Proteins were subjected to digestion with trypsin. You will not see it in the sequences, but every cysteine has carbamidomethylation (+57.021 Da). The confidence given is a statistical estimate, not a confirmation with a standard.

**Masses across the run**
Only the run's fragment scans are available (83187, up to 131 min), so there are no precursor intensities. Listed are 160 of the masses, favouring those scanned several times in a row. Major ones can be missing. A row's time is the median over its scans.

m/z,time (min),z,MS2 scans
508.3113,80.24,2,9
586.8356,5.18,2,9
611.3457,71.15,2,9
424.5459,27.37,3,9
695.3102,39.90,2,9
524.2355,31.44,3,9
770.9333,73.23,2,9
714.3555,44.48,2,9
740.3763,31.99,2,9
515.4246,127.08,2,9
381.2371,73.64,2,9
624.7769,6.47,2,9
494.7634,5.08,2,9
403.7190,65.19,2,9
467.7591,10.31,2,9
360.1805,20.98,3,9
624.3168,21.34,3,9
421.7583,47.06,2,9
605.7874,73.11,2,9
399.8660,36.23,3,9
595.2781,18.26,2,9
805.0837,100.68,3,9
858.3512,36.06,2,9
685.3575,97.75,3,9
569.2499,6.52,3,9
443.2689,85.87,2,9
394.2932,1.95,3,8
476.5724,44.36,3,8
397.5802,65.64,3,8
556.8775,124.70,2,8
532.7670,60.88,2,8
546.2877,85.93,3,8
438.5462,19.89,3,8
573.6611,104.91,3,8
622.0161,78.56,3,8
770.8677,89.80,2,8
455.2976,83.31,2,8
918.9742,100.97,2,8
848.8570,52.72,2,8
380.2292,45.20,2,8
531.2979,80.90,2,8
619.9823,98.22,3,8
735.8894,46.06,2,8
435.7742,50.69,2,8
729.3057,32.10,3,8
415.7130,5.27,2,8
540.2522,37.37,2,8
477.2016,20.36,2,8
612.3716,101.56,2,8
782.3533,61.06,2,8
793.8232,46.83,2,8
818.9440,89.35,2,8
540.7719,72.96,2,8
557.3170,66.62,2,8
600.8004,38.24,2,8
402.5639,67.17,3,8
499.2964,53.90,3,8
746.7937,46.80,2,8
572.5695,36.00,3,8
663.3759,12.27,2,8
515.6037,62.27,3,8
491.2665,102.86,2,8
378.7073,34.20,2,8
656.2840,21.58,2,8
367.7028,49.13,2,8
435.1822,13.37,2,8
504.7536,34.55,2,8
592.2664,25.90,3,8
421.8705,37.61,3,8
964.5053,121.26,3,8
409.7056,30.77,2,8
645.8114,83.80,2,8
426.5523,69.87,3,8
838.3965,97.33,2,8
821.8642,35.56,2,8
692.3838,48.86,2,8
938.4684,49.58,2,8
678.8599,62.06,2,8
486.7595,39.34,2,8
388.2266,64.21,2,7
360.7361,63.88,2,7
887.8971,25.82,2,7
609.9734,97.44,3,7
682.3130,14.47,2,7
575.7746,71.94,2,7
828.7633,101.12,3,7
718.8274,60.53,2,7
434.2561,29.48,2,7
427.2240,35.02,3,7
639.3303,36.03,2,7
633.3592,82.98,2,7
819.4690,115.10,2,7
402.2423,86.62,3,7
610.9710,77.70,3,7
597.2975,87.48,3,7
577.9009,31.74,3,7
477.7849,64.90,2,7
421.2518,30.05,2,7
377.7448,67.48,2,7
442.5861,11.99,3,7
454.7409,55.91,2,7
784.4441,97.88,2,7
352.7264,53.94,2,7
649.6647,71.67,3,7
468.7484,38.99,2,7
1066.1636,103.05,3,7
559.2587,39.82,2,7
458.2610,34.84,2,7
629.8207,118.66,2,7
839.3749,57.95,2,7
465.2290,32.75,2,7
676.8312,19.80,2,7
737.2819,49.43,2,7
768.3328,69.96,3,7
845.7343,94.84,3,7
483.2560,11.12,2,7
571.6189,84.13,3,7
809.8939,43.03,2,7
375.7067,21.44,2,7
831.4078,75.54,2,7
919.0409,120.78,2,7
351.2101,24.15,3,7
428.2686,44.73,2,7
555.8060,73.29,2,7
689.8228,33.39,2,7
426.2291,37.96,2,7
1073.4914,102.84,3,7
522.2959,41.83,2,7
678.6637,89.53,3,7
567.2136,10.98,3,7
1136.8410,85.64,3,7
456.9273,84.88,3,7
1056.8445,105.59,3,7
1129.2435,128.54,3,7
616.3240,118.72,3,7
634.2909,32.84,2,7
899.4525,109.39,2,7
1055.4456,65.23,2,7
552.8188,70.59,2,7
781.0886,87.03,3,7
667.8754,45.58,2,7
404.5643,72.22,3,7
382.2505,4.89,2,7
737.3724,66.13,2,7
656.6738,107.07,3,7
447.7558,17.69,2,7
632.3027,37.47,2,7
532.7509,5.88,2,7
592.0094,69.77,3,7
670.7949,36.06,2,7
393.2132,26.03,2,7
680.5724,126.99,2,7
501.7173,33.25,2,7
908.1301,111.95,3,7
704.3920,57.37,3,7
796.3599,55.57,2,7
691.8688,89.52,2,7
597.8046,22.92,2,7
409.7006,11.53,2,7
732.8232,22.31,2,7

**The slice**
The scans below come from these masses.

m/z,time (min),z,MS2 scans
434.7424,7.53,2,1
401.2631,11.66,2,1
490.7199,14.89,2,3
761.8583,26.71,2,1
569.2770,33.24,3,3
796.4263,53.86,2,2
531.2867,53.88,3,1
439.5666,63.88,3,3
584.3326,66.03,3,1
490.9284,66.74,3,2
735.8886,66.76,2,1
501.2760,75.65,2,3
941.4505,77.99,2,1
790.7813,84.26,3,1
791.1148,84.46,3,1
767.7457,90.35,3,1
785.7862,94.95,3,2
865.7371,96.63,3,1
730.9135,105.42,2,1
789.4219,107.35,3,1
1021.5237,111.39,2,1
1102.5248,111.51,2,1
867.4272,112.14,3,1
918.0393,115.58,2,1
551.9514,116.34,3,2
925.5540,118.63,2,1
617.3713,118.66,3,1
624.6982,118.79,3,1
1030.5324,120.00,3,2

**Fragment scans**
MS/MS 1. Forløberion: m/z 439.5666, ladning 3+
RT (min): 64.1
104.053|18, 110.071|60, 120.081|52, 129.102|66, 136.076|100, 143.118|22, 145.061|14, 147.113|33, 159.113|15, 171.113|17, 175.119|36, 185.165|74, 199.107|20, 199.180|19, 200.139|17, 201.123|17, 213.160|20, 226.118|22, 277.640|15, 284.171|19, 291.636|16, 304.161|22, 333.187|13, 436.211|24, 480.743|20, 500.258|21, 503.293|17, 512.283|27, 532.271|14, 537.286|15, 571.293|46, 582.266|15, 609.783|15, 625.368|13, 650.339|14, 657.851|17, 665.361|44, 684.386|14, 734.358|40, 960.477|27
Top hit: GSVIGDYIVEHK, firm
Fragment ions: 110.07 -> imm(H) | 129.10 -> y1-H2O+ | 136.08 -> imm(Y) | 145.06 -> b2+ | 147.11 -> y1+ | 226.12 -> b3-H2O+ | 284.17 -> y2+ | 480.74 -> y8++ | 512.28 -> y4+ | 537.29 -> y9++ | 625.37 -> y5+ | 960.48 -> y8+

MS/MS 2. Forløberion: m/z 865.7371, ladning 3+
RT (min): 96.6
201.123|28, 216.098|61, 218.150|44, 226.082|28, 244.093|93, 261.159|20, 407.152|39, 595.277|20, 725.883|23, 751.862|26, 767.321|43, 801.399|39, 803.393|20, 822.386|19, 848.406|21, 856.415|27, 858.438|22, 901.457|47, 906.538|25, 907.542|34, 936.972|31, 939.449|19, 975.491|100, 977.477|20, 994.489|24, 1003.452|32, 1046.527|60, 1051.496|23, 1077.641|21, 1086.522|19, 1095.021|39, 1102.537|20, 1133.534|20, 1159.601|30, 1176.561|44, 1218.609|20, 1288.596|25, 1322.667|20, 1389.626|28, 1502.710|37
Top hit: NEYSNDASLVLTDAVHVGDTM[+15.9949]EAK, firm
Fragment ions: 201.12 -> y2-NH3+ | 216.10 -> a2+ | 218.15 -> y2+ | 226.08 -> b2-H2O+ | 244.09 -> b2+ | 407.15 -> b3+ | 595.28 -> y5+ | 751.86 -> y14++ | 767.32 -> y7+ | 801.40 -> y15++ | 856.42 -> b16-H2O++ | 901.46 -> y17++ | 936.97 -> y18++ | 939.45 -> y9-CH4SO+ | 994.49 -> y19++ | 1003.45 -> y9+ | 1051.50 -> b20++ | 1086.52 -> y21-NH3++ | 1095.02 -> y21++ | 1102.54 -> y10+ | 1176.56 -> y22++ | 1288.60 -> y12+ | 1389.63 -> y13+ | 1502.71 -> y14+

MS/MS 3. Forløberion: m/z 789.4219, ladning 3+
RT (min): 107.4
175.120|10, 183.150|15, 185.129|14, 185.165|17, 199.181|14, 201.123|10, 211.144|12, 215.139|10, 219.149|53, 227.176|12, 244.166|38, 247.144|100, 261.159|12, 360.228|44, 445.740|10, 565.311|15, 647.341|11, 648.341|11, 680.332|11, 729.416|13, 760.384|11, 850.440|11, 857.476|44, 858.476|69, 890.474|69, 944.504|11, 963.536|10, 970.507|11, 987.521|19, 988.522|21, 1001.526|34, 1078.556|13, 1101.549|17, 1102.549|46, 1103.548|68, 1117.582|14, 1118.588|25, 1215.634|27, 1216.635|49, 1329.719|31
Top hit: LPDDVVNKLEELGSQETAALPK, good
Fragment ions: 183.15 -> a2+ | 211.14 -> b2+ | 244.17 -> y2+ | 729.42 -> y7+ | 857.48 -> y8+ | 944.50 -> y9+ | 963.54 -> y18++ | 1001.53 -> y10+ | 1078.56 -> y20++

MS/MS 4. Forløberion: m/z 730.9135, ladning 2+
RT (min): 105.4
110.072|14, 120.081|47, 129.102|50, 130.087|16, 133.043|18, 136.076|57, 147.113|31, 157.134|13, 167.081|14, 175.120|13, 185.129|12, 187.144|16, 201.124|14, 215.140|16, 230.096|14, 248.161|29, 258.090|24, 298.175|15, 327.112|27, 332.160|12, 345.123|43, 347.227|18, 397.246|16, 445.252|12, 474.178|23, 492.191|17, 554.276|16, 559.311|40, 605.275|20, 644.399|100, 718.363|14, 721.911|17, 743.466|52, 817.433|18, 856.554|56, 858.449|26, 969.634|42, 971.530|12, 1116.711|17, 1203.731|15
Top hit: CPSFLLVPTVVTK, firm
Fragment ions: 120.08 -> imm(F) | 129.10 -> y1-H2O+ | 130.09 -> y1-NH3+ | 133.04 -> a1+ | 147.11 -> y1+ | 201.12 -> int(TV) | 230.10 -> a2+ | 248.16 -> y2+ | 258.09 -> b2+ | 298.18 -> int(VPT) | 327.11 -> b3-H2O+ | 332.16 -> int(PSF) | 345.12 -> b3+ | 347.23 -> y3+ | 397.25 -> int(VPTV) | 474.18 -> b4-H2O+ | 492.19 -> b4+ | 605.28 -> b5+ | 644.40 -> y6+ | 718.36 -> b6+ | 721.91 -> precursor-H2O++ | 743.47 -> y7+ | 817.43 -> b7+ | 856.55 -> y8+ | 969.63 -> y9+ | 1116.71 -> y10+ | 1203.73 -> y11+

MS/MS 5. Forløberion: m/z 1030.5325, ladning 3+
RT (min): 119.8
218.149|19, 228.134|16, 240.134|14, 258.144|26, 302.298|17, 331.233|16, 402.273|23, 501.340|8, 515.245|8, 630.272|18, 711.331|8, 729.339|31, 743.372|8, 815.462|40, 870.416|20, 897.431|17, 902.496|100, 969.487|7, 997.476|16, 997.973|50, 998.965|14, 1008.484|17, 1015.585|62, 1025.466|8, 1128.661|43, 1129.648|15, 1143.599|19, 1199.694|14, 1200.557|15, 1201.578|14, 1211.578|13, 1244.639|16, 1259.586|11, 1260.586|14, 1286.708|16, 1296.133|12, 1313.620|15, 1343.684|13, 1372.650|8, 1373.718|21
Top hit: SAVADADVSVQSELLTESSALLSDAQVALAK at M+1, firm
Fragment ions: 218.15 -> y2+ | 228.13 -> int(VQ) | 240.13 -> b3-H2O+ | 258.14 -> b3+ | 331.23 -> y3+ | 402.27 -> y4+ | 501.34 -> y5+ | 515.25 -> b6+ | 630.27 -> b7+ | 711.33 -> b8-H2O+ | 729.34 -> b8+ | 815.46 -> y8+ | 897.43 -> b10-H2O+ | 902.50 -> y9+ | 1015.59 -> y10+ | 1128.66 -> y11+ | 1199.69 -> y12+ | 1259.59 -> b13+ | 1260.59 -> b13+ iso1 | 1286.71 -> y13+ | 1372.65 -> b14+

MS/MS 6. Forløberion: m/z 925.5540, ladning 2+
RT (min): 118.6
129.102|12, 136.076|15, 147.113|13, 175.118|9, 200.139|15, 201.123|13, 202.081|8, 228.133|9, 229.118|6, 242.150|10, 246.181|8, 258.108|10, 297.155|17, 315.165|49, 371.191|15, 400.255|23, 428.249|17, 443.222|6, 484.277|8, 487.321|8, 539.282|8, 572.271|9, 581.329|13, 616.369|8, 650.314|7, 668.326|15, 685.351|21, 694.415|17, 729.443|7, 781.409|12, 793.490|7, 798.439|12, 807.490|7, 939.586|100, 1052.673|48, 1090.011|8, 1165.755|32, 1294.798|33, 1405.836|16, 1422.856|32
Top hit: ISNIQEILPLLEQIVK, firm
Fragment ions: 129.10 -> y1-H2O+ | 147.11 -> y1+ | 200.14 -> int(NI-CO) | 201.12 -> b2+ | 202.08 -> int(SN) | 228.13 -> int(NI) | 242.15 -> int(IQ) | 246.18 -> y2+ | 258.11 -> int(QE) | 297.16 -> b3-H2O+ | 315.17 -> b3+ | 371.19 -> int(IQE) | 400.26 -> a4+ | 428.25 -> b4+ | 443.22 -> int(SNIQ) | 484.28 -> int(IQEI) | 487.32 -> y4+ | 539.28 -> b5-NH3+ | 581.33 -> int(PLLEQ) | 616.37 -> y5+ | 668.33 -> b6-NH3+ | 685.35 -> b6+ | 694.42 -> int(PLLEQI) | 729.44 -> y6+ | 781.41 -> b7-NH3+ | 798.44 -> b7+ | 939.59 -> y8+ | 1052.67 -> y9+ | 1165.76 -> y10+ | 1294.80 -> y11+ | 1405.84 -> y12-NH3+ | 1422.86 -> y12+

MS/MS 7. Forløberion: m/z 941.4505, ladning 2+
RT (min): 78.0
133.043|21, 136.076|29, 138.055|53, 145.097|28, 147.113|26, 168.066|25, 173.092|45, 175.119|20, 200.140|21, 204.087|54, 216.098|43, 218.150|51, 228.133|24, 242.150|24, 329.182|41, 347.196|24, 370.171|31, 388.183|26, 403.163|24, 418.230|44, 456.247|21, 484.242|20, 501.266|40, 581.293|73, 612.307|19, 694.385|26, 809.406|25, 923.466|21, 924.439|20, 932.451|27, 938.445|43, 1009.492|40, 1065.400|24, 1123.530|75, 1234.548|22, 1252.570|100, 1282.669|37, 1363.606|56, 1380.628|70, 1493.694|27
Top hit: TATNLQENAEDIYAEAK at M+1, firm
Fragment ions: 136.08 -> imm(Y) | 145.10 -> a2+ | 147.11 -> y1+ | 173.09 -> b2+ | 200.14 -> y2-H2O+ | 216.10 -> int(TN) | 218.15 -> y2+ | 228.13 -> int(NL) | 242.15 -> int(LQ) | 329.18 -> y3-H2O+ | 347.20 -> y3+ | 370.17 -> b4-H2O+ | 388.18 -> b4+ | 418.23 -> y4+ | 484.24 -> b5-NH3+ | 501.27 -> b5+ | 581.29 -> y5+ | 612.31 -> b6-NH3+ | 694.39 -> y6+ | 809.41 -> y7+ | 938.45 -> y8+ | 1009.49 -> y9+ | 1123.53 -> y10+ | 1234.55 -> y11-H2O+ | 1252.57 -> y11+ | 1363.61 -> y12-NH3+ | 1380.63 -> y12+

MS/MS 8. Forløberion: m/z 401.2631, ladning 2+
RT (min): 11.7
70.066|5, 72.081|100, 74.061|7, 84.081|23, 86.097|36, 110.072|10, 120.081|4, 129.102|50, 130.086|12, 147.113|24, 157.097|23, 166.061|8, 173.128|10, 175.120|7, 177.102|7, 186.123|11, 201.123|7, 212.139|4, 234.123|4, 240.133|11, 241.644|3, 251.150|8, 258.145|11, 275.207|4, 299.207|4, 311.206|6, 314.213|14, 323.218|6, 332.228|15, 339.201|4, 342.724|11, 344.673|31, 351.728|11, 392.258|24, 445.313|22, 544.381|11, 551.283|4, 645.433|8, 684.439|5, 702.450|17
Top hit: VGTVIGKK, firm
Fragment ions: 72.08 -> imm(V) | 74.06 -> imm(T) | 84.08 -> imm(K-NH3) | 86.10 -> imm(L/I) | 129.10 -> a2+ | 130.09 -> y1-NH3+ | 147.11 -> y1+ | 157.10 -> b2+ | 173.13 -> int(TV-CO) | 186.12 -> int(GK) | 201.12 -> int(TV) | 240.13 -> b3-H2O+ | 258.15 -> b3+ | 275.21 -> y2+ | 299.21 -> int(IGK) | 314.21 -> y6-H2O++ | 323.22 -> y6++ | 332.23 -> y3+ | 339.20 -> b4-H2O+ | 342.72 -> y7-H2O++ | 351.73 -> y7++ | 392.26 -> precursor-H2O++ | 445.31 -> y4+ | 544.38 -> y5+ | 645.43 -> y6+ | 684.44 -> y7-H2O+ | 702.45 -> y7+

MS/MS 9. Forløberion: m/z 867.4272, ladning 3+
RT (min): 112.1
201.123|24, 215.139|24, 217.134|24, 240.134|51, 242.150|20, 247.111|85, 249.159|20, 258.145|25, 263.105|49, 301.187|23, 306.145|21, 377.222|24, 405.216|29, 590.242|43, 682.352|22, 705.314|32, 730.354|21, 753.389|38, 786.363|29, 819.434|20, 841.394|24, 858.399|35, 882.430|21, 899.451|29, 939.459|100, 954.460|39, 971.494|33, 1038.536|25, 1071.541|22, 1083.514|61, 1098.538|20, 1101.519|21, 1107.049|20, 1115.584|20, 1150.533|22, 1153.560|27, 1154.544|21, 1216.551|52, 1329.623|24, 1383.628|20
Top hit: QMLQELN[+0.9840]IPFTEDVGEAAFYGPK at M+2, fair; or QMLQ[+0.9840]ELNIPFTEDVGEAAFYGPK at M+2, speculative
Fragment ions under the best match: 301.19 -> y3+ | 590.24 -> int(PFTED) | 682.35 -> y6+ | 753.39 -> y7+ | 858.40 -> b7+ | 882.43 -> y8+ | 939.46 -> y9+ | 954.46 -> b8-NH3+ | 971.49 -> b8+ | 1038.54 -> y10+ | 1153.56 -> y11+ | 1383.63 -> y13+

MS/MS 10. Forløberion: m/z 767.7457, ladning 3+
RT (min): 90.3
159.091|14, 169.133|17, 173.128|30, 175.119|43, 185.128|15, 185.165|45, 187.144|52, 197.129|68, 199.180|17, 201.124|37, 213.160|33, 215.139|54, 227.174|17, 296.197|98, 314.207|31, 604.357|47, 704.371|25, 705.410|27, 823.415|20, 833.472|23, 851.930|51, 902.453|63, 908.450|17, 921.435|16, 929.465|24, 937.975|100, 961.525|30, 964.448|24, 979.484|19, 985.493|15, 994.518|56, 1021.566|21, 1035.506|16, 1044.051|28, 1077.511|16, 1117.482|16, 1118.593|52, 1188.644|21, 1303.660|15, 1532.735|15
Top hit: ITVIATGLNDDNLQQTPFGKR, firm
Fragment ions: 173.13 -> int(TV-CO) | 175.12 -> y1+ | 185.13 -> int(IA) | 185.17 -> int(VI-CO) | 187.14 -> a2+ | 197.13 -> b2-H2O+ | 201.12 -> int(TV) | 213.16 -> int(VI) | 215.14 -> b2+ | 296.20 -> b3-H2O+ | 314.21 -> b3+ | 604.36 -> y5+ | 705.41 -> y6+ | 823.42 -> y14++ | 833.47 -> y7+ | 851.93 -> y15++ | 902.45 -> y16++ | 929.47 -> y17-NH3++ | 937.98 -> y17++ | 961.53 -> y8+ | 985.49 -> y18-H2O++ | 994.52 -> y18++ | 1044.05 -> y19++ | 1188.64 -> y10+ | 1303.66 -> y11+ | 1532.74 -> y13+

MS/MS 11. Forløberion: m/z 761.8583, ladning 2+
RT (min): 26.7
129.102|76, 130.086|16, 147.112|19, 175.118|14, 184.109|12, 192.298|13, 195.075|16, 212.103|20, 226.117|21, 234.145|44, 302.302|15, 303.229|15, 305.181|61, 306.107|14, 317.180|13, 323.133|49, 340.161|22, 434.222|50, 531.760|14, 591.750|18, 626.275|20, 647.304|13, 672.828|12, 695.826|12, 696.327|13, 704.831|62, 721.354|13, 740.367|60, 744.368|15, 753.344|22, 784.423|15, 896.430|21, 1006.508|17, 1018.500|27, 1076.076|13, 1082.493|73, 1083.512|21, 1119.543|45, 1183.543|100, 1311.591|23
Top hit: NPQTGETM[+15.9949]TIEASK, firm
Fragment ions: 129.10 -> y1-H2O+ | 130.09 -> y1-NH3+ | 147.11 -> y1+ | 184.11 -> a2+ | 195.08 -> b2-NH3+ | 212.10 -> b2+ | 226.12 -> int(PQ) | 234.15 -> y2+ | 305.18 -> y3+ | 323.13 -> b3-NH3+ | 340.16 -> b3+ | 434.22 -> y4+ | 647.30 -> y12-H2O++ | 672.83 -> y13-CH4SO++ | 695.83 -> y13-H2O++ | 696.33 -> y13-NH3++ | 704.83 -> y13++ | 753.34 -> precursor-NH3++ | 896.43 -> y8+ | 1018.50 -> y10-CH4SO+ | 1082.49 -> y10+ | 1119.54 -> y11-CH4SO+ | 1183.54 -> y11+ | 1311.59 -> y12+

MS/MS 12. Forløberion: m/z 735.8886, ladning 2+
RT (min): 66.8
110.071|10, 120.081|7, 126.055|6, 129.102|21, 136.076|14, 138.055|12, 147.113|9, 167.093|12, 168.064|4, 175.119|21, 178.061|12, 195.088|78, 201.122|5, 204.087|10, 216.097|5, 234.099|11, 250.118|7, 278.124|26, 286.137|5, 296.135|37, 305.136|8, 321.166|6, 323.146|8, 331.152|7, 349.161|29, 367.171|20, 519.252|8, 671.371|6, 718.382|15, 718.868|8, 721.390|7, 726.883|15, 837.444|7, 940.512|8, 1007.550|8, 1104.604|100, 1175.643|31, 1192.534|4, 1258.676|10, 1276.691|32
Top hit: GHTAPGLYSVLAER, good
Fragment ions: 110.07 -> imm(H) | 136.08 -> imm(Y) | 167.09 -> a2+ | 175.12 -> y1+ | 195.09 -> b2+ | 278.12 -> b3-H2O+ | 296.14 -> b3+ | 349.16 -> b4-H2O+ | 367.17 -> b4+ | 726.88 -> precursor-H2O++ | 837.44 -> y7+ | 1007.55 -> y9+ | 1104.60 -> y10+ | 1175.64 -> y11+ | 1258.68 -> y12-H2O+ | 1276.69 -> y12+

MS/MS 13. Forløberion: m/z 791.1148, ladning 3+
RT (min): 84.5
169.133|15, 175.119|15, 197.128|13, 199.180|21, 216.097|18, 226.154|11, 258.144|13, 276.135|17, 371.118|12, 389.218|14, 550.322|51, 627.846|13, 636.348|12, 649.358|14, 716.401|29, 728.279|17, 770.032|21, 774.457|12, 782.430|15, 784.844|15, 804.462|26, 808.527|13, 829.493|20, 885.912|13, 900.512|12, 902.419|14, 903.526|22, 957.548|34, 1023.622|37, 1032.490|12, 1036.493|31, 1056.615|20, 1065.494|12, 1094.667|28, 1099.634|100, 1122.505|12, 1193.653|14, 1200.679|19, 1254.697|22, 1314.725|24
Top hit: M[+15.9949]KLVEVIAGVNTPVETVDAIKK at M+1, firm
Fragment ions: 169.13 -> int(PV-CO) | 197.13 -> int(PV) | 216.10 -> int(NT) | 276.14 -> b2+ | 389.22 -> b3+ | 550.32 -> y10++ | 627.85 -> b12-NH3++ | 636.35 -> b12++ | 649.36 -> y12-NH3++ | 716.40 -> b6+ | 774.46 -> y7+ | 829.49 -> b7+ | 900.51 -> b8+ | 903.53 -> y8+ | 957.55 -> b9+ | 1056.62 -> b10+ | 1099.63 -> y10+ | 1200.68 -> y11+ | 1254.70 -> b12-NH3+ | 1314.73 -> y12+

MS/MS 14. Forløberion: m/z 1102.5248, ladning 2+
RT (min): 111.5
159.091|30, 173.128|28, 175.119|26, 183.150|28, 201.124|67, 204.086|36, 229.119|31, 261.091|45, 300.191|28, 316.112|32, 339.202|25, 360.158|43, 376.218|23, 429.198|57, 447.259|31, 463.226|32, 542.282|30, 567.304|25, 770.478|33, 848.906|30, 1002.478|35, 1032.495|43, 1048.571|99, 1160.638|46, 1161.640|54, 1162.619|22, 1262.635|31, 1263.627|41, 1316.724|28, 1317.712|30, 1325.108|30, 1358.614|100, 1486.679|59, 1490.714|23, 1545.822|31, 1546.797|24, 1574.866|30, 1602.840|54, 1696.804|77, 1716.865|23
Top hit: EMVFPIGAPNDGFAQYFSGR at M+1, good
Fragment ions: 175.12 -> y1+ | 261.09 -> b2+ | 339.20 -> int(PIGA) | 360.16 -> b3+ | 848.91 -> y16++ | 1032.50 -> y9+ | 1358.61 -> y12+ | 1486.68 -> y14+ | 1696.80 -> y16+

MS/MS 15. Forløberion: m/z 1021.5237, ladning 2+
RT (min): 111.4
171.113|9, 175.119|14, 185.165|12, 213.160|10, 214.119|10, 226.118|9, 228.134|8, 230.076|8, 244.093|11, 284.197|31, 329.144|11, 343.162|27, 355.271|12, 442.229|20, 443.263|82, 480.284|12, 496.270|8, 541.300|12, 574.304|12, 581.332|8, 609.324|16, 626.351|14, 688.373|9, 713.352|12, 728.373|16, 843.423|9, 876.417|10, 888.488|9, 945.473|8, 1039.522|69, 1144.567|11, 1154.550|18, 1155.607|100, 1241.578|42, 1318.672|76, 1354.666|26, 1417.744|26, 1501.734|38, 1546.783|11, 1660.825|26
Top hit: VLDNVFLSDPVDTFYAAR, good
Fragment ions: 175.12 -> y1+ | 185.17 -> a2+ | 213.16 -> b2+ | 329.14 -> int(DNV) | 343.16 -> int(LDN) | 442.23 -> b4+ | 541.30 -> b5+ | 688.37 -> b6+ | 728.37 -> y6+ | 888.49 -> b8+ | 1039.52 -> y9+ | 1154.55 -> y10+ | 1241.58 -> y11+ | 1354.67 -> y12+ | 1501.73 -> y13+

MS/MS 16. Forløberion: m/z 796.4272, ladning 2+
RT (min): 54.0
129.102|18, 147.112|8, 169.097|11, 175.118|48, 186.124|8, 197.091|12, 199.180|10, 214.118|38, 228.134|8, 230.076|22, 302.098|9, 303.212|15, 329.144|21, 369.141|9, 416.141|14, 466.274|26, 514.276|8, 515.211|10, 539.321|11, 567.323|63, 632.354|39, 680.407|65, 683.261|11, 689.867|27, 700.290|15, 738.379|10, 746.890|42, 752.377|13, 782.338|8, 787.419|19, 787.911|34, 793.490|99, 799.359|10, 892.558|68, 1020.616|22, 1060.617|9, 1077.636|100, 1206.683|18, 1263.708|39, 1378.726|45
Top hit: VNDGEGQVILTYKR, fair; or VNDGEGQVLLTYKR, speculative
Mass alone cannot separate the I and L versions.
Fragment ions under the best match: 175.12 -> y1+ | 186.12 -> a2+ | 197.09 -> b2-NH3+ | 214.12 -> b2+ | 228.13 -> int(QV) | 230.08 -> int(ND) | 302.10 -> int(DGE) | 303.21 -> y2+ | 329.14 -> b3+ | 369.14 -> b4-NH3+ | 416.14 -> int(NDGE) | 466.27 -> y3+ | 515.21 -> b5+ | 539.32 -> y9++ | 567.32 -> y4+ | 632.35 -> y11++ | 680.41 -> y5+ | 683.26 -> b7-NH3+ | 689.87 -> y12++ | 700.29 -> b7+ | 738.38 -> y13-NH3++ | 746.89 -> y13++ | 787.42 -> precursor-H2O++ | 787.91 -> precursor-NH3++ | 793.49 -> y6+ | 799.36 -> b8+ | 892.56 -> y7+ | 1020.62 -> y8+ | 1060.62 -> y9-NH3+ | 1077.64 -> y9+ | 1206.68 -> y10+ | 1263.71 -> y11+ | 1378.73 -> y12+

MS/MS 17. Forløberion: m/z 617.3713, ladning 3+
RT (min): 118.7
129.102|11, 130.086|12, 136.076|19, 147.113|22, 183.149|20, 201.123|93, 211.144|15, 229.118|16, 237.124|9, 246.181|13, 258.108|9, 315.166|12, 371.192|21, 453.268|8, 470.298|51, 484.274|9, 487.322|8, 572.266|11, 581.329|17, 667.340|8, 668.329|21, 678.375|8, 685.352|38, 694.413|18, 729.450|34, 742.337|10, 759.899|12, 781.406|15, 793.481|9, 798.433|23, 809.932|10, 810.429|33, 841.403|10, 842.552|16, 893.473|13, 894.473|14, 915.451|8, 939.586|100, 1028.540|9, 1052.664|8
Same neutral mass as scan 6, in a different charge state and at about the same time. Shared peaks include that scan's b6+, b7+, y1+, y2+, y4+, y6+, y8+ and y9+.
Top hit: ISNIQEILPLLEQIVK, firm
Fragment ions: 129.10 -> y1-H2O+ | 130.09 -> y1-NH3+ | 147.11 -> y1+ | 183.15 -> int(LP-CO) | 201.12 -> b2+ | 211.14 -> int(LP) | 246.18 -> y2+ | 258.11 -> int(QE) | 315.17 -> b3+ | 371.19 -> int(IQE) | 453.27 -> int(EILP) | 470.30 -> y8++ | 484.27 -> int(IQEI) | 487.32 -> y4+ | 581.33 -> int(PLLEQ) | 667.34 -> b6-H2O+ | 668.33 -> b6-NH3+ | 685.35 -> b6+ | 694.41 -> int(PLLEQI) | 729.45 -> y6+ | 781.41 -> b7-NH3+ | 798.43 -> b7+ | 939.59 -> y8+ | 1052.66 -> y9+

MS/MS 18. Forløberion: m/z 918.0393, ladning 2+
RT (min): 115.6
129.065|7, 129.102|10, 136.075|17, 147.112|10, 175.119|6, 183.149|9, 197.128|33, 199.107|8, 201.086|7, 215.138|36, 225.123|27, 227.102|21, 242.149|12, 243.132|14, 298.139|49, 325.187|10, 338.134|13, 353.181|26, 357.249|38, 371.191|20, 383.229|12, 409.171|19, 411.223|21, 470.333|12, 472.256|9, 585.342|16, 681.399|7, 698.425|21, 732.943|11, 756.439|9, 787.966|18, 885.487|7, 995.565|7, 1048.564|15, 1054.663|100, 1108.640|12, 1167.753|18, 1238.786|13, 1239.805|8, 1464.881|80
Top hit: EIQPEALPINFLLPIK, firm
Fragment ions: 129.10 -> y1-H2O+ | 147.11 -> y1+ | 199.11 -> int(PE-CO) | 201.09 -> int(EA) | 215.14 -> a2+ | 225.12 -> b2-H2O+ | 227.10 -> int(PE) | 242.15 -> int(IQ) | 243.13 -> b2+ | 298.14 -> int(PEA) | 325.19 -> int(PIN) | 353.18 -> b3-H2O+ | 357.25 -> y3+ | 371.19 -> b3+ | 411.22 -> int(PEAL) | 470.33 -> y4+ | 472.26 -> int(PINF) | 585.34 -> int(PINFL) | 698.43 -> int(PINFLL) | 732.94 -> y13++ | 787.97 -> y14-H2O++ | 1054.66 -> y9+ | 1167.75 -> y10+ | 1238.79 -> y11+ | 1464.88 -> y13+

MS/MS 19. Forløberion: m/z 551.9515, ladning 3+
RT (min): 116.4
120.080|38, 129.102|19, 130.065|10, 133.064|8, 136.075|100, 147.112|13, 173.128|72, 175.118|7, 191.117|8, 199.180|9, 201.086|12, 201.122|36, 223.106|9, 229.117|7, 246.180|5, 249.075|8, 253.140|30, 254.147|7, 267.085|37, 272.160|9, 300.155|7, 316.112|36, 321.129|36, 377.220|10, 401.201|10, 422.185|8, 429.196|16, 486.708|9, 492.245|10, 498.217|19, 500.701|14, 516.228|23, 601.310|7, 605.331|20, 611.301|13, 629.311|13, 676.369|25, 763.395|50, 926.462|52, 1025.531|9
Top hit: SIAEDIVYSALDMVK, firm
Fragment ions: 129.10 -> y1-H2O+ | 136.08 -> imm(Y) | 147.11 -> y1+ | 173.13 -> a2+ | 201.09 -> int(AE) | 201.12 -> b2+ | 229.12 -> int(DI) | 246.18 -> y2+ | 254.15 -> b3-H2O+ | 272.16 -> b3+ | 300.16 -> int(ALD) | 316.11 -> int(AED) | 377.22 -> y3+ | 401.20 -> b4+ | 429.20 -> int(IAED) | 492.25 -> y4+ | 498.22 -> b5-H2O+ | 516.23 -> b5+ | 605.33 -> y5+ | 611.30 -> b6-H2O+ | 629.31 -> b6+ | 676.37 -> y6+ | 763.40 -> y7+ | 926.46 -> y8+ | 1025.53 -> y9+

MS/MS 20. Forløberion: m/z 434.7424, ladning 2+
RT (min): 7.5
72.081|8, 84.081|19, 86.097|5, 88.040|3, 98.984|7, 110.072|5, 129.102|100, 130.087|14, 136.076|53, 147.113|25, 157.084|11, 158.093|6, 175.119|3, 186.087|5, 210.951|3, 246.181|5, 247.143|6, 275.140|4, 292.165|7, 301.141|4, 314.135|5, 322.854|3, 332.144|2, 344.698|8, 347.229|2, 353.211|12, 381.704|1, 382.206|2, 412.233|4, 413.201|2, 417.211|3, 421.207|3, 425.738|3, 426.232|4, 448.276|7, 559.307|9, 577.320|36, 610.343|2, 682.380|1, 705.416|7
Top hit: YKETTVK, firm
Fragment ions: 72.08 -> imm(V) | 84.08 -> imm(K-NH3) | 129.10 -> y1-H2O+ | 130.09 -> y1-NH3+ | 136.08 -> imm(Y) | 147.11 -> y1+ | 246.18 -> y2+ | 275.14 -> b2-NH3+ | 292.17 -> b2+ | 314.14 -> int(ETT-H2O) | 332.14 -> int(ETT) | 344.70 -> y6-NH3++ | 347.23 -> y3+ | 353.21 -> y6++ | 421.21 -> b3+ | 425.74 -> precursor-H2O++ | 426.23 -> precursor-NH3++ | 448.28 -> y4+ | 559.31 -> y5-H2O+ | 577.32 -> y5+ | 705.42 -> y6+

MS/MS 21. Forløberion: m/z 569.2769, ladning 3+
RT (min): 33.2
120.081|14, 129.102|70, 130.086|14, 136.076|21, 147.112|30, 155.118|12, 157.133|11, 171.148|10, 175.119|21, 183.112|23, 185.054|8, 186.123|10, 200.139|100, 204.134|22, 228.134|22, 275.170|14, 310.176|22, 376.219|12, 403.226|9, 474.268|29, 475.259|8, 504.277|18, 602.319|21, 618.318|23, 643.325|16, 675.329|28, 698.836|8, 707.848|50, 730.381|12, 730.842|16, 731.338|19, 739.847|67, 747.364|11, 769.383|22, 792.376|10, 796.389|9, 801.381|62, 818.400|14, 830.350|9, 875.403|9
Top hit: NLEM[+15.9949]RVEAENGATAGK, firm
Fragment ions: 129.10 -> y1-H2O+ | 130.09 -> y1-NH3+ | 147.11 -> y1+ | 186.12 -> y2-H2O+ | 200.14 -> a2+ | 204.13 -> y2+ | 228.13 -> b2+ | 275.17 -> y3+ | 376.22 -> y4+ | 504.28 -> y6+ | 618.32 -> y7+ | 643.33 -> y13-CH4SO++ | 675.33 -> y13++ | 707.85 -> y14-CH4SO++ | 730.84 -> y14-H2O++ | 731.34 -> y14-NH3++ | 739.85 -> y14++ | 747.36 -> y8+ | 796.39 -> y15++ | 801.38 -> y9-NH3+ | 818.40 -> y9+

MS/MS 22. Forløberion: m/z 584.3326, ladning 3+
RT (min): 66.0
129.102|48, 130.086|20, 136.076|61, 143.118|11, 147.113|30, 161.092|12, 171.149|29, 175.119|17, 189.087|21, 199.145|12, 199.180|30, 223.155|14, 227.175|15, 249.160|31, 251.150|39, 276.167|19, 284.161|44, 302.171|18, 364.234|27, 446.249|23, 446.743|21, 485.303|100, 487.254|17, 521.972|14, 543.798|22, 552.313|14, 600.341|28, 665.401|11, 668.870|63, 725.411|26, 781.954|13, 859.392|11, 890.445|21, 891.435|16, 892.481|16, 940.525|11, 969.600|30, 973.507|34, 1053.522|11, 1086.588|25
Top hit: STLLHLLGGVDRPTSGK, good
Fragment ions: 129.10 -> y1-H2O+ | 130.09 -> y1-NH3+ | 147.11 -> y1+ | 161.09 -> a2+ | 189.09 -> b2+ | 284.16 -> b3-H2O+ | 302.17 -> b3+ | 364.23 -> int(LLH) | 487.25 -> y10++ | 543.80 -> y11++ | 552.31 -> b5+ | 600.34 -> y12++ | 665.40 -> b6+ | 668.87 -> y13++ | 725.41 -> y14++ | 781.95 -> y15++ | 973.51 -> y10+ | 1086.59 -> y11+

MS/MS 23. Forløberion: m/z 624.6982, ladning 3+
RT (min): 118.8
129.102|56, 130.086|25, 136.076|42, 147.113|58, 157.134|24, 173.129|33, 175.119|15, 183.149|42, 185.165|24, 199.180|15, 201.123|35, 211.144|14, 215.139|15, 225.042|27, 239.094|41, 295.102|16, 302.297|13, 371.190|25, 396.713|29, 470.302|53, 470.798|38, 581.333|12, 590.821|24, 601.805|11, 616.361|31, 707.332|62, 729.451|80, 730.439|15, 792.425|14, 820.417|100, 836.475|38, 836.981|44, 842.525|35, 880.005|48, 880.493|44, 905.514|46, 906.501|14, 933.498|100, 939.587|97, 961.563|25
Against scan 6, the neutral mass is about 21.98 Da heavier. Recurring here: scan 6's b2+, y1+, y5+, y6+ and y8+. Shifted by that mass: that scan's b6+ to 707.33, b7+ to 820.42.
Top hit: ISNIQEILPLLEQIVK and a sodium ion in place of a proton (+21.982 Da), position not fixed by the fragments, good
Fragment ions: 129.10 -> y1-H2O+ | 130.09 -> y1-NH3+ | 147.11 -> y1+ | 173.13 -> a2+ | 183.15 -> int(LP-CO) | 201.12 -> b2+ | 211.14 -> int(LP) | 371.19 -> int(LEQ) | 470.30 -> y8++ | 581.33 -> int(PLLEQ) | 616.36 -> y5+ | 707.33 -> b6+ | 729.45 -> y6+ | 792.43 -> a7+ | 820.42 -> b7+ | 836.48 -> y14++ | 836.98 -> y14++ iso1 | 842.53 -> y7+ | 880.01 -> y15++ | 933.50 -> b8+ | 939.59 -> y8+

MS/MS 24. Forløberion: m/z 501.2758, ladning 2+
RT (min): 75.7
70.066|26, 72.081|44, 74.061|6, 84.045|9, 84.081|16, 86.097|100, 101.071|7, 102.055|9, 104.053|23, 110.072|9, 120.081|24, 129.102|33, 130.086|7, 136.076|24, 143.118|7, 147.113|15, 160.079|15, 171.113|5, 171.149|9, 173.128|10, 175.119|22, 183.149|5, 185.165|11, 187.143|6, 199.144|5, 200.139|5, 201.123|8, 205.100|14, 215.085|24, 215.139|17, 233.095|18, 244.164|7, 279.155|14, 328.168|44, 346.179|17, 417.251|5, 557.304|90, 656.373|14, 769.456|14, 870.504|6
Top hit: MTLVPLGDR, firm
Fragment ions: 70.07 -> imm(P) | 72.08 -> imm(V) | 74.06 -> imm(T) | 86.10 -> imm(L/I) | 104.05 -> imm(M) | 143.12 -> int(LG-CO) | 171.11 -> int(LG) | 175.12 -> y1+ | 187.14 -> int(TL-CO) | 205.10 -> a2+ | 215.09 -> b2-H2O+ | 215.14 -> int(TL) | 233.10 -> b2+ | 279.16 -> y5++ | 328.17 -> b3-H2O+ | 346.18 -> b3+ | 557.30 -> y5+ | 656.37 -> y6+ | 769.46 -> y7+ | 870.50 -> y8+

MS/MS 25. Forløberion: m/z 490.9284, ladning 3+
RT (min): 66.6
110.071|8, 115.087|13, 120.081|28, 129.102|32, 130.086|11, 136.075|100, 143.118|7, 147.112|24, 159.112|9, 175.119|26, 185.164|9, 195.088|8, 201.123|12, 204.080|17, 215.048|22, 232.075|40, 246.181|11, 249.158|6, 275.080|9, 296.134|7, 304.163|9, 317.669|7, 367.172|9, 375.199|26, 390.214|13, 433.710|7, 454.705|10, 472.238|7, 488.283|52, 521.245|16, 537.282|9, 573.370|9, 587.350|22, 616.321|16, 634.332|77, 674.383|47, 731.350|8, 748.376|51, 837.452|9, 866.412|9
The same neutral mass as scan 12, in a different charge state and at about the same time. The peaks in common include scan 12's b2+, b3+, b4+, y1+ and y7+.
Top hit: GHTAPGLYSVLAER, firm
Fragment ions: 110.07 -> imm(H) | 136.08 -> imm(Y) | 175.12 -> y1+ | 195.09 -> b2+ | 296.13 -> b3+ | 304.16 -> y2+ | 317.67 -> b7++ | 367.17 -> b4+ | 375.20 -> y3+ | 433.71 -> b9-H2O++ | 488.28 -> y4+ | 521.25 -> b6+ | 587.35 -> y5+ | 616.32 -> b7-H2O+ | 634.33 -> b7+ | 674.38 -> y6+ | 837.45 -> y7+ | 866.41 -> b9-H2O+

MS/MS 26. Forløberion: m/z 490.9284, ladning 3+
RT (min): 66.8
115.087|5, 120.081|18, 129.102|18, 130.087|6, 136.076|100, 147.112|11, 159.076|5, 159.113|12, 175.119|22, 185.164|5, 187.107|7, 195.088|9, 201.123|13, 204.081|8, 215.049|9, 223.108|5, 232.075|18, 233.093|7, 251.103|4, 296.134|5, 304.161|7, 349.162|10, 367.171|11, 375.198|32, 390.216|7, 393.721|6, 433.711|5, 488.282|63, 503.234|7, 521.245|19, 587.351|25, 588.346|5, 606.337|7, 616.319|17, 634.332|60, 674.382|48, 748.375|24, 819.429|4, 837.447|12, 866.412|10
The same precursor as scan 25 and at about the same time. The peaks in common include scan 25's b7+, y1+, y2+, y3+, y4+, y5+, y6+ and y7+.
Top hit: GHTAPGLYSVLAER, firm
Fragment ions: 136.08 -> imm(Y) | 159.11 -> int(SV-CO) | 175.12 -> y1+ | 187.11 -> int(SV) | 195.09 -> b2+ | 223.11 -> int(YS-CO) | 233.09 -> int(YS-H2O) | 251.10 -> int(YS) | 296.13 -> b3+ | 304.16 -> y2+ | 349.16 -> b4-H2O+ | 367.17 -> b4+ | 375.20 -> y3+ | 433.71 -> b9-H2O++ | 488.28 -> y4+ | 503.23 -> b6-H2O+ | 521.25 -> b6+ | 587.35 -> y5+ | 606.34 -> a7+ | 616.32 -> b7-H2O+ | 634.33 -> b7+ | 674.38 -> y6+ | 819.43 -> y7-H2O+ | 837.45 -> y7+ | 866.41 -> b9-H2O+

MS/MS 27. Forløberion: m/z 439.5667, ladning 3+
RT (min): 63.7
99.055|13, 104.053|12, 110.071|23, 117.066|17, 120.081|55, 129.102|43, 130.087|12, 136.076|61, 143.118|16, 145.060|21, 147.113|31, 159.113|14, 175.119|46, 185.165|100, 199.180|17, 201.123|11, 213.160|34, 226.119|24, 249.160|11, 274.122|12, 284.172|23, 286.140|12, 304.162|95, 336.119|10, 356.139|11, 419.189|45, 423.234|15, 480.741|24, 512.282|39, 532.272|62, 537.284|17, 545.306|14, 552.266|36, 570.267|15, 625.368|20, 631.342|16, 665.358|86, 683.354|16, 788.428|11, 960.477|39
The same precursor as scan 1 and at about the same time. Recurring here: that scan's b2+, y1+, y2+, y4+, y5+, y8+, y8++ and y9++.
Top hit: GSVIGDYIVEHK, firm
Fragment ions: 110.07 -> imm(H) | 117.07 -> a2+ | 129.10 -> y1-H2O+ | 130.09 -> y1-NH3+ | 136.08 -> imm(Y) | 145.06 -> b2+ | 147.11 -> y1+ | 226.12 -> b3-H2O+ | 284.17 -> y2+ | 286.14 -> int(IGD) | 336.12 -> int(GDY) | 480.74 -> y8++ | 512.28 -> y4+ | 537.28 -> y9++ | 625.37 -> y5+ | 788.43 -> y6+ | 960.48 -> y8+

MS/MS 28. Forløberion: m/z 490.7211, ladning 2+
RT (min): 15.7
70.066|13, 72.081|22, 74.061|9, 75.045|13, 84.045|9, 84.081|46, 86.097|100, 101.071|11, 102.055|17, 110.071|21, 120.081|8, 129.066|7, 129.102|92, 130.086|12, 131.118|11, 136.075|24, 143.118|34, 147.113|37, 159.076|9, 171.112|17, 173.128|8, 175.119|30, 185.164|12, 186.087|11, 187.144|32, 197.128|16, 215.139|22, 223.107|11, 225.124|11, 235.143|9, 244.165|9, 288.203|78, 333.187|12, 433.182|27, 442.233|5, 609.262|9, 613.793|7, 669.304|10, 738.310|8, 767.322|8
Top hit: EIEEM[+15.9949]TGR, speculative; or ELEEM[+15.9949]TGR, speculative
Mass alone cannot separate the I and L versions.
Fragment ions under the best match: 74.06 -> imm(T) | 84.05 -> imm(E-H2O) | 86.10 -> imm(L/I) | 102.06 -> a1+ | 175.12 -> y1+ | 215.14 -> a2+ | 225.12 -> b2-H2O+ | 333.19 -> y3+ | 609.26 -> y5+ | 738.31 -> y6+

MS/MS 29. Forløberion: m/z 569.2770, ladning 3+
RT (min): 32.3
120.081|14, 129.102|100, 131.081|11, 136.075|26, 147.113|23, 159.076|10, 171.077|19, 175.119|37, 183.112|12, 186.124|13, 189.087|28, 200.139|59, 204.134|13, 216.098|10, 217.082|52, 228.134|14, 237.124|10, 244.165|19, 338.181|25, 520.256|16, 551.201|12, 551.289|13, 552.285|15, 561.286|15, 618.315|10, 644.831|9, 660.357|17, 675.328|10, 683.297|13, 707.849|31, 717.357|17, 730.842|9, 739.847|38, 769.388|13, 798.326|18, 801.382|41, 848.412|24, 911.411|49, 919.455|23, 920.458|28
Same precursor as scan 21. Shared peaks include scan 21's b2+, y1+, y2+, y7+, y13++ and y14++.
Top hit: NLEM[+15.9949]RVEAENGATAGK, good
Fragment ions: 129.10 -> y1-H2O+ | 147.11 -> y1+ | 186.12 -> y2-H2O+ | 200.14 -> a2+ | 204.13 -> y2+ | 228.13 -> b2+ | 618.32 -> y7+ | 675.33 -> y13++ | 707.85 -> y14-CH4SO++ | 730.84 -> y14-H2O++ | 739.85 -> y14++

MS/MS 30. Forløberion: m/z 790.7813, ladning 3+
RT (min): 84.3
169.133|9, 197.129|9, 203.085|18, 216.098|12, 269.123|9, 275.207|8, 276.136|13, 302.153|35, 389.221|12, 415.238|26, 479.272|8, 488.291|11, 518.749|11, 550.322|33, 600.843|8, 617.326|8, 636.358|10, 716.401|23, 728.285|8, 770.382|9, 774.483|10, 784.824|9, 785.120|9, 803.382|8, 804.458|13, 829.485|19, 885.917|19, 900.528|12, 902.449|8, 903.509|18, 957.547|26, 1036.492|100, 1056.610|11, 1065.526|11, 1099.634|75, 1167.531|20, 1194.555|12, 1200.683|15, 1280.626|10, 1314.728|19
Top hit: M[+15.9949]KLVEVIAGVNTPVETVDAIKK, firm
Fragment ions: 169.13 -> int(PV-CO) | 197.13 -> int(PV) | 216.10 -> int(NT) | 275.21 -> y2+ | 276.14 -> b2+ | 389.22 -> b3+ | 415.24 -> b7++ | 479.27 -> b9++ | 488.29 -> b4+ | 550.32 -> y10++ | 600.84 -> y11++ | 617.33 -> b5+ | 636.36 -> b12++ | 716.40 -> b6+ | 774.48 -> y7+ | 785.12 -> precursor-NH3+++ | 829.49 -> b7+ | 900.53 -> b8+ | 903.51 -> y8+ | 957.55 -> b9+ | 1056.61 -> b10+ | 1099.63 -> y10+ | 1200.68 -> y11+ | 1314.73 -> y12+

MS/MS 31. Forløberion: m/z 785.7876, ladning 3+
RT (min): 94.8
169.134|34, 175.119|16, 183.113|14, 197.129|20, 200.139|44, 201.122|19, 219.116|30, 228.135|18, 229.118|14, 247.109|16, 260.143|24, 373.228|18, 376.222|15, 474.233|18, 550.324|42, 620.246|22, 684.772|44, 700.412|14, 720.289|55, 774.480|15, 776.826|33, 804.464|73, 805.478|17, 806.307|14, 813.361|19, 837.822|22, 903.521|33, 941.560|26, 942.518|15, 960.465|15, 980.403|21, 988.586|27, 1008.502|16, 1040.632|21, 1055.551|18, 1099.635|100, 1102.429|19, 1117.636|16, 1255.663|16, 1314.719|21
Top hit: MKLVEVIAGVNTPVETVDAIKK at M+1, good
Fragment ions: 228.14 -> b4-NH3++ | 260.14 -> b2+ | 373.23 -> b3+ | 550.32 -> y10++ | 700.41 -> b6+ | 774.48 -> y7+ | 903.52 -> y8+ | 941.56 -> b9+ | 1040.63 -> b10+ | 1099.64 -> y10+ | 1314.72 -> y12+

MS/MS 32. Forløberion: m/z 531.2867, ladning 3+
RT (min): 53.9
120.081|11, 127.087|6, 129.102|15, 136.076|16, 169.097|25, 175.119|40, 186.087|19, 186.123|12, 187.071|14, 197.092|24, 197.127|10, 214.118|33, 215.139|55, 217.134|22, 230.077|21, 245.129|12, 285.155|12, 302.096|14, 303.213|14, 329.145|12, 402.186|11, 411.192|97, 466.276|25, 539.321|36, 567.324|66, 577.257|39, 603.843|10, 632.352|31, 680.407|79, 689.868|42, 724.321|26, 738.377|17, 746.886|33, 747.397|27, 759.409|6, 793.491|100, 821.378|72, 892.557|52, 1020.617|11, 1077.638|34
Top hit: VNDGEGQVILTYKR, fair; or VNDGEGQVLLTYKR, speculative
Mass alone cannot separate the I and L versions.
Fragment ions under the best match: 136.08 -> imm(Y) | 175.12 -> y1+ | 186.09 -> int(GQ) | 186.12 -> a2+ | 187.07 -> int(GE) | 197.09 -> b2-NH3+ | 197.13 -> int(LT-H2O) | 214.12 -> b2+ | 215.14 -> int(LT) | 230.08 -> int(ND) | 285.16 -> int(GQV) | 302.10 -> int(DGE) | 303.21 -> y2+ | 329.15 -> b3+ | 466.28 -> y3+ | 539.32 -> y9++ | 567.32 -> y4+ | 603.84 -> y10++ | 632.35 -> y11++ | 680.41 -> y5+ | 689.87 -> y12++ | 738.38 -> y13-NH3++ | 746.89 -> y13++ | 793.49 -> y6+ | 892.56 -> y7+ | 1020.62 -> y8+ | 1077.64 -> y9+

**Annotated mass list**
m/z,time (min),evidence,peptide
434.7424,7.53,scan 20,YKETTVK
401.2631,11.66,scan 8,VGTVIGKK
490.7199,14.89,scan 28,EIEEM[+15.9949]TGR (only a guess)
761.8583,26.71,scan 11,NPQTGETM[+15.9949]TIEASK
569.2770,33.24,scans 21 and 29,NLEM[+15.9949]RVEAENGATAGK
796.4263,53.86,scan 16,VNDGEGQVILTYKR (I or L uncertain)
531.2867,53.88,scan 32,VNDGEGQVILTYKR (I or L uncertain)
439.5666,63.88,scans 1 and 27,GSVIGDYIVEHK
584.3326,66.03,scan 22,STLLHLLGGVDRPTSGK
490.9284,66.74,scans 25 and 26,GHTAPGLYSVLAER
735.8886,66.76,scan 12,GHTAPGLYSVLAER
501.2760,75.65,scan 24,MTLVPLGDR
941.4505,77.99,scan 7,TATNLQENAEDIYAEAK at M+1
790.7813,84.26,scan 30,M[+15.9949]KLVEVIAGVNTPVETVDAIKK
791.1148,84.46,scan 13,M[+15.9949]KLVEVIAGVNTPVETVDAIKK at M+1
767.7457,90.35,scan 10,ITVIATGLNDDNLQQTPFGKR
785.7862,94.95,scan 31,MKLVEVIAGVNTPVETVDAIKK at M+1
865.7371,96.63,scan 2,NEYSNDASLVLTDAVHVGDTM[+15.9949]EAK
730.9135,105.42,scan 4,CPSFLLVPTVVTK
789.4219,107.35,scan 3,LPDDVVNKLEELGSQETAALPK
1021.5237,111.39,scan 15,VLDNVFLSDPVDTFYAAR
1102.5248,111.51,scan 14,EMVFPIGAPNDGFAQYFSGR at M+1
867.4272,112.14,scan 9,QMLQELN[+0.9840]IPFTEDVGEAAFYGPK at M+2 (uncertain)
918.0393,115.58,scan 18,EIQPEALPINFLLPIK
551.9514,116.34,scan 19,SIAEDIVYSALDMVK
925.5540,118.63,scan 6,ISNIQEILPLLEQIVK
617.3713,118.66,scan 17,ISNIQEILPLLEQIVK
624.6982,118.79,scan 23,ISNIQEILPLLEQIVK + a sodium ion in place of a proton (+21.982 Da) (site open)
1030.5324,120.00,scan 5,SAVADADVSVQSELLTESSALLSDAQVALAK at M+1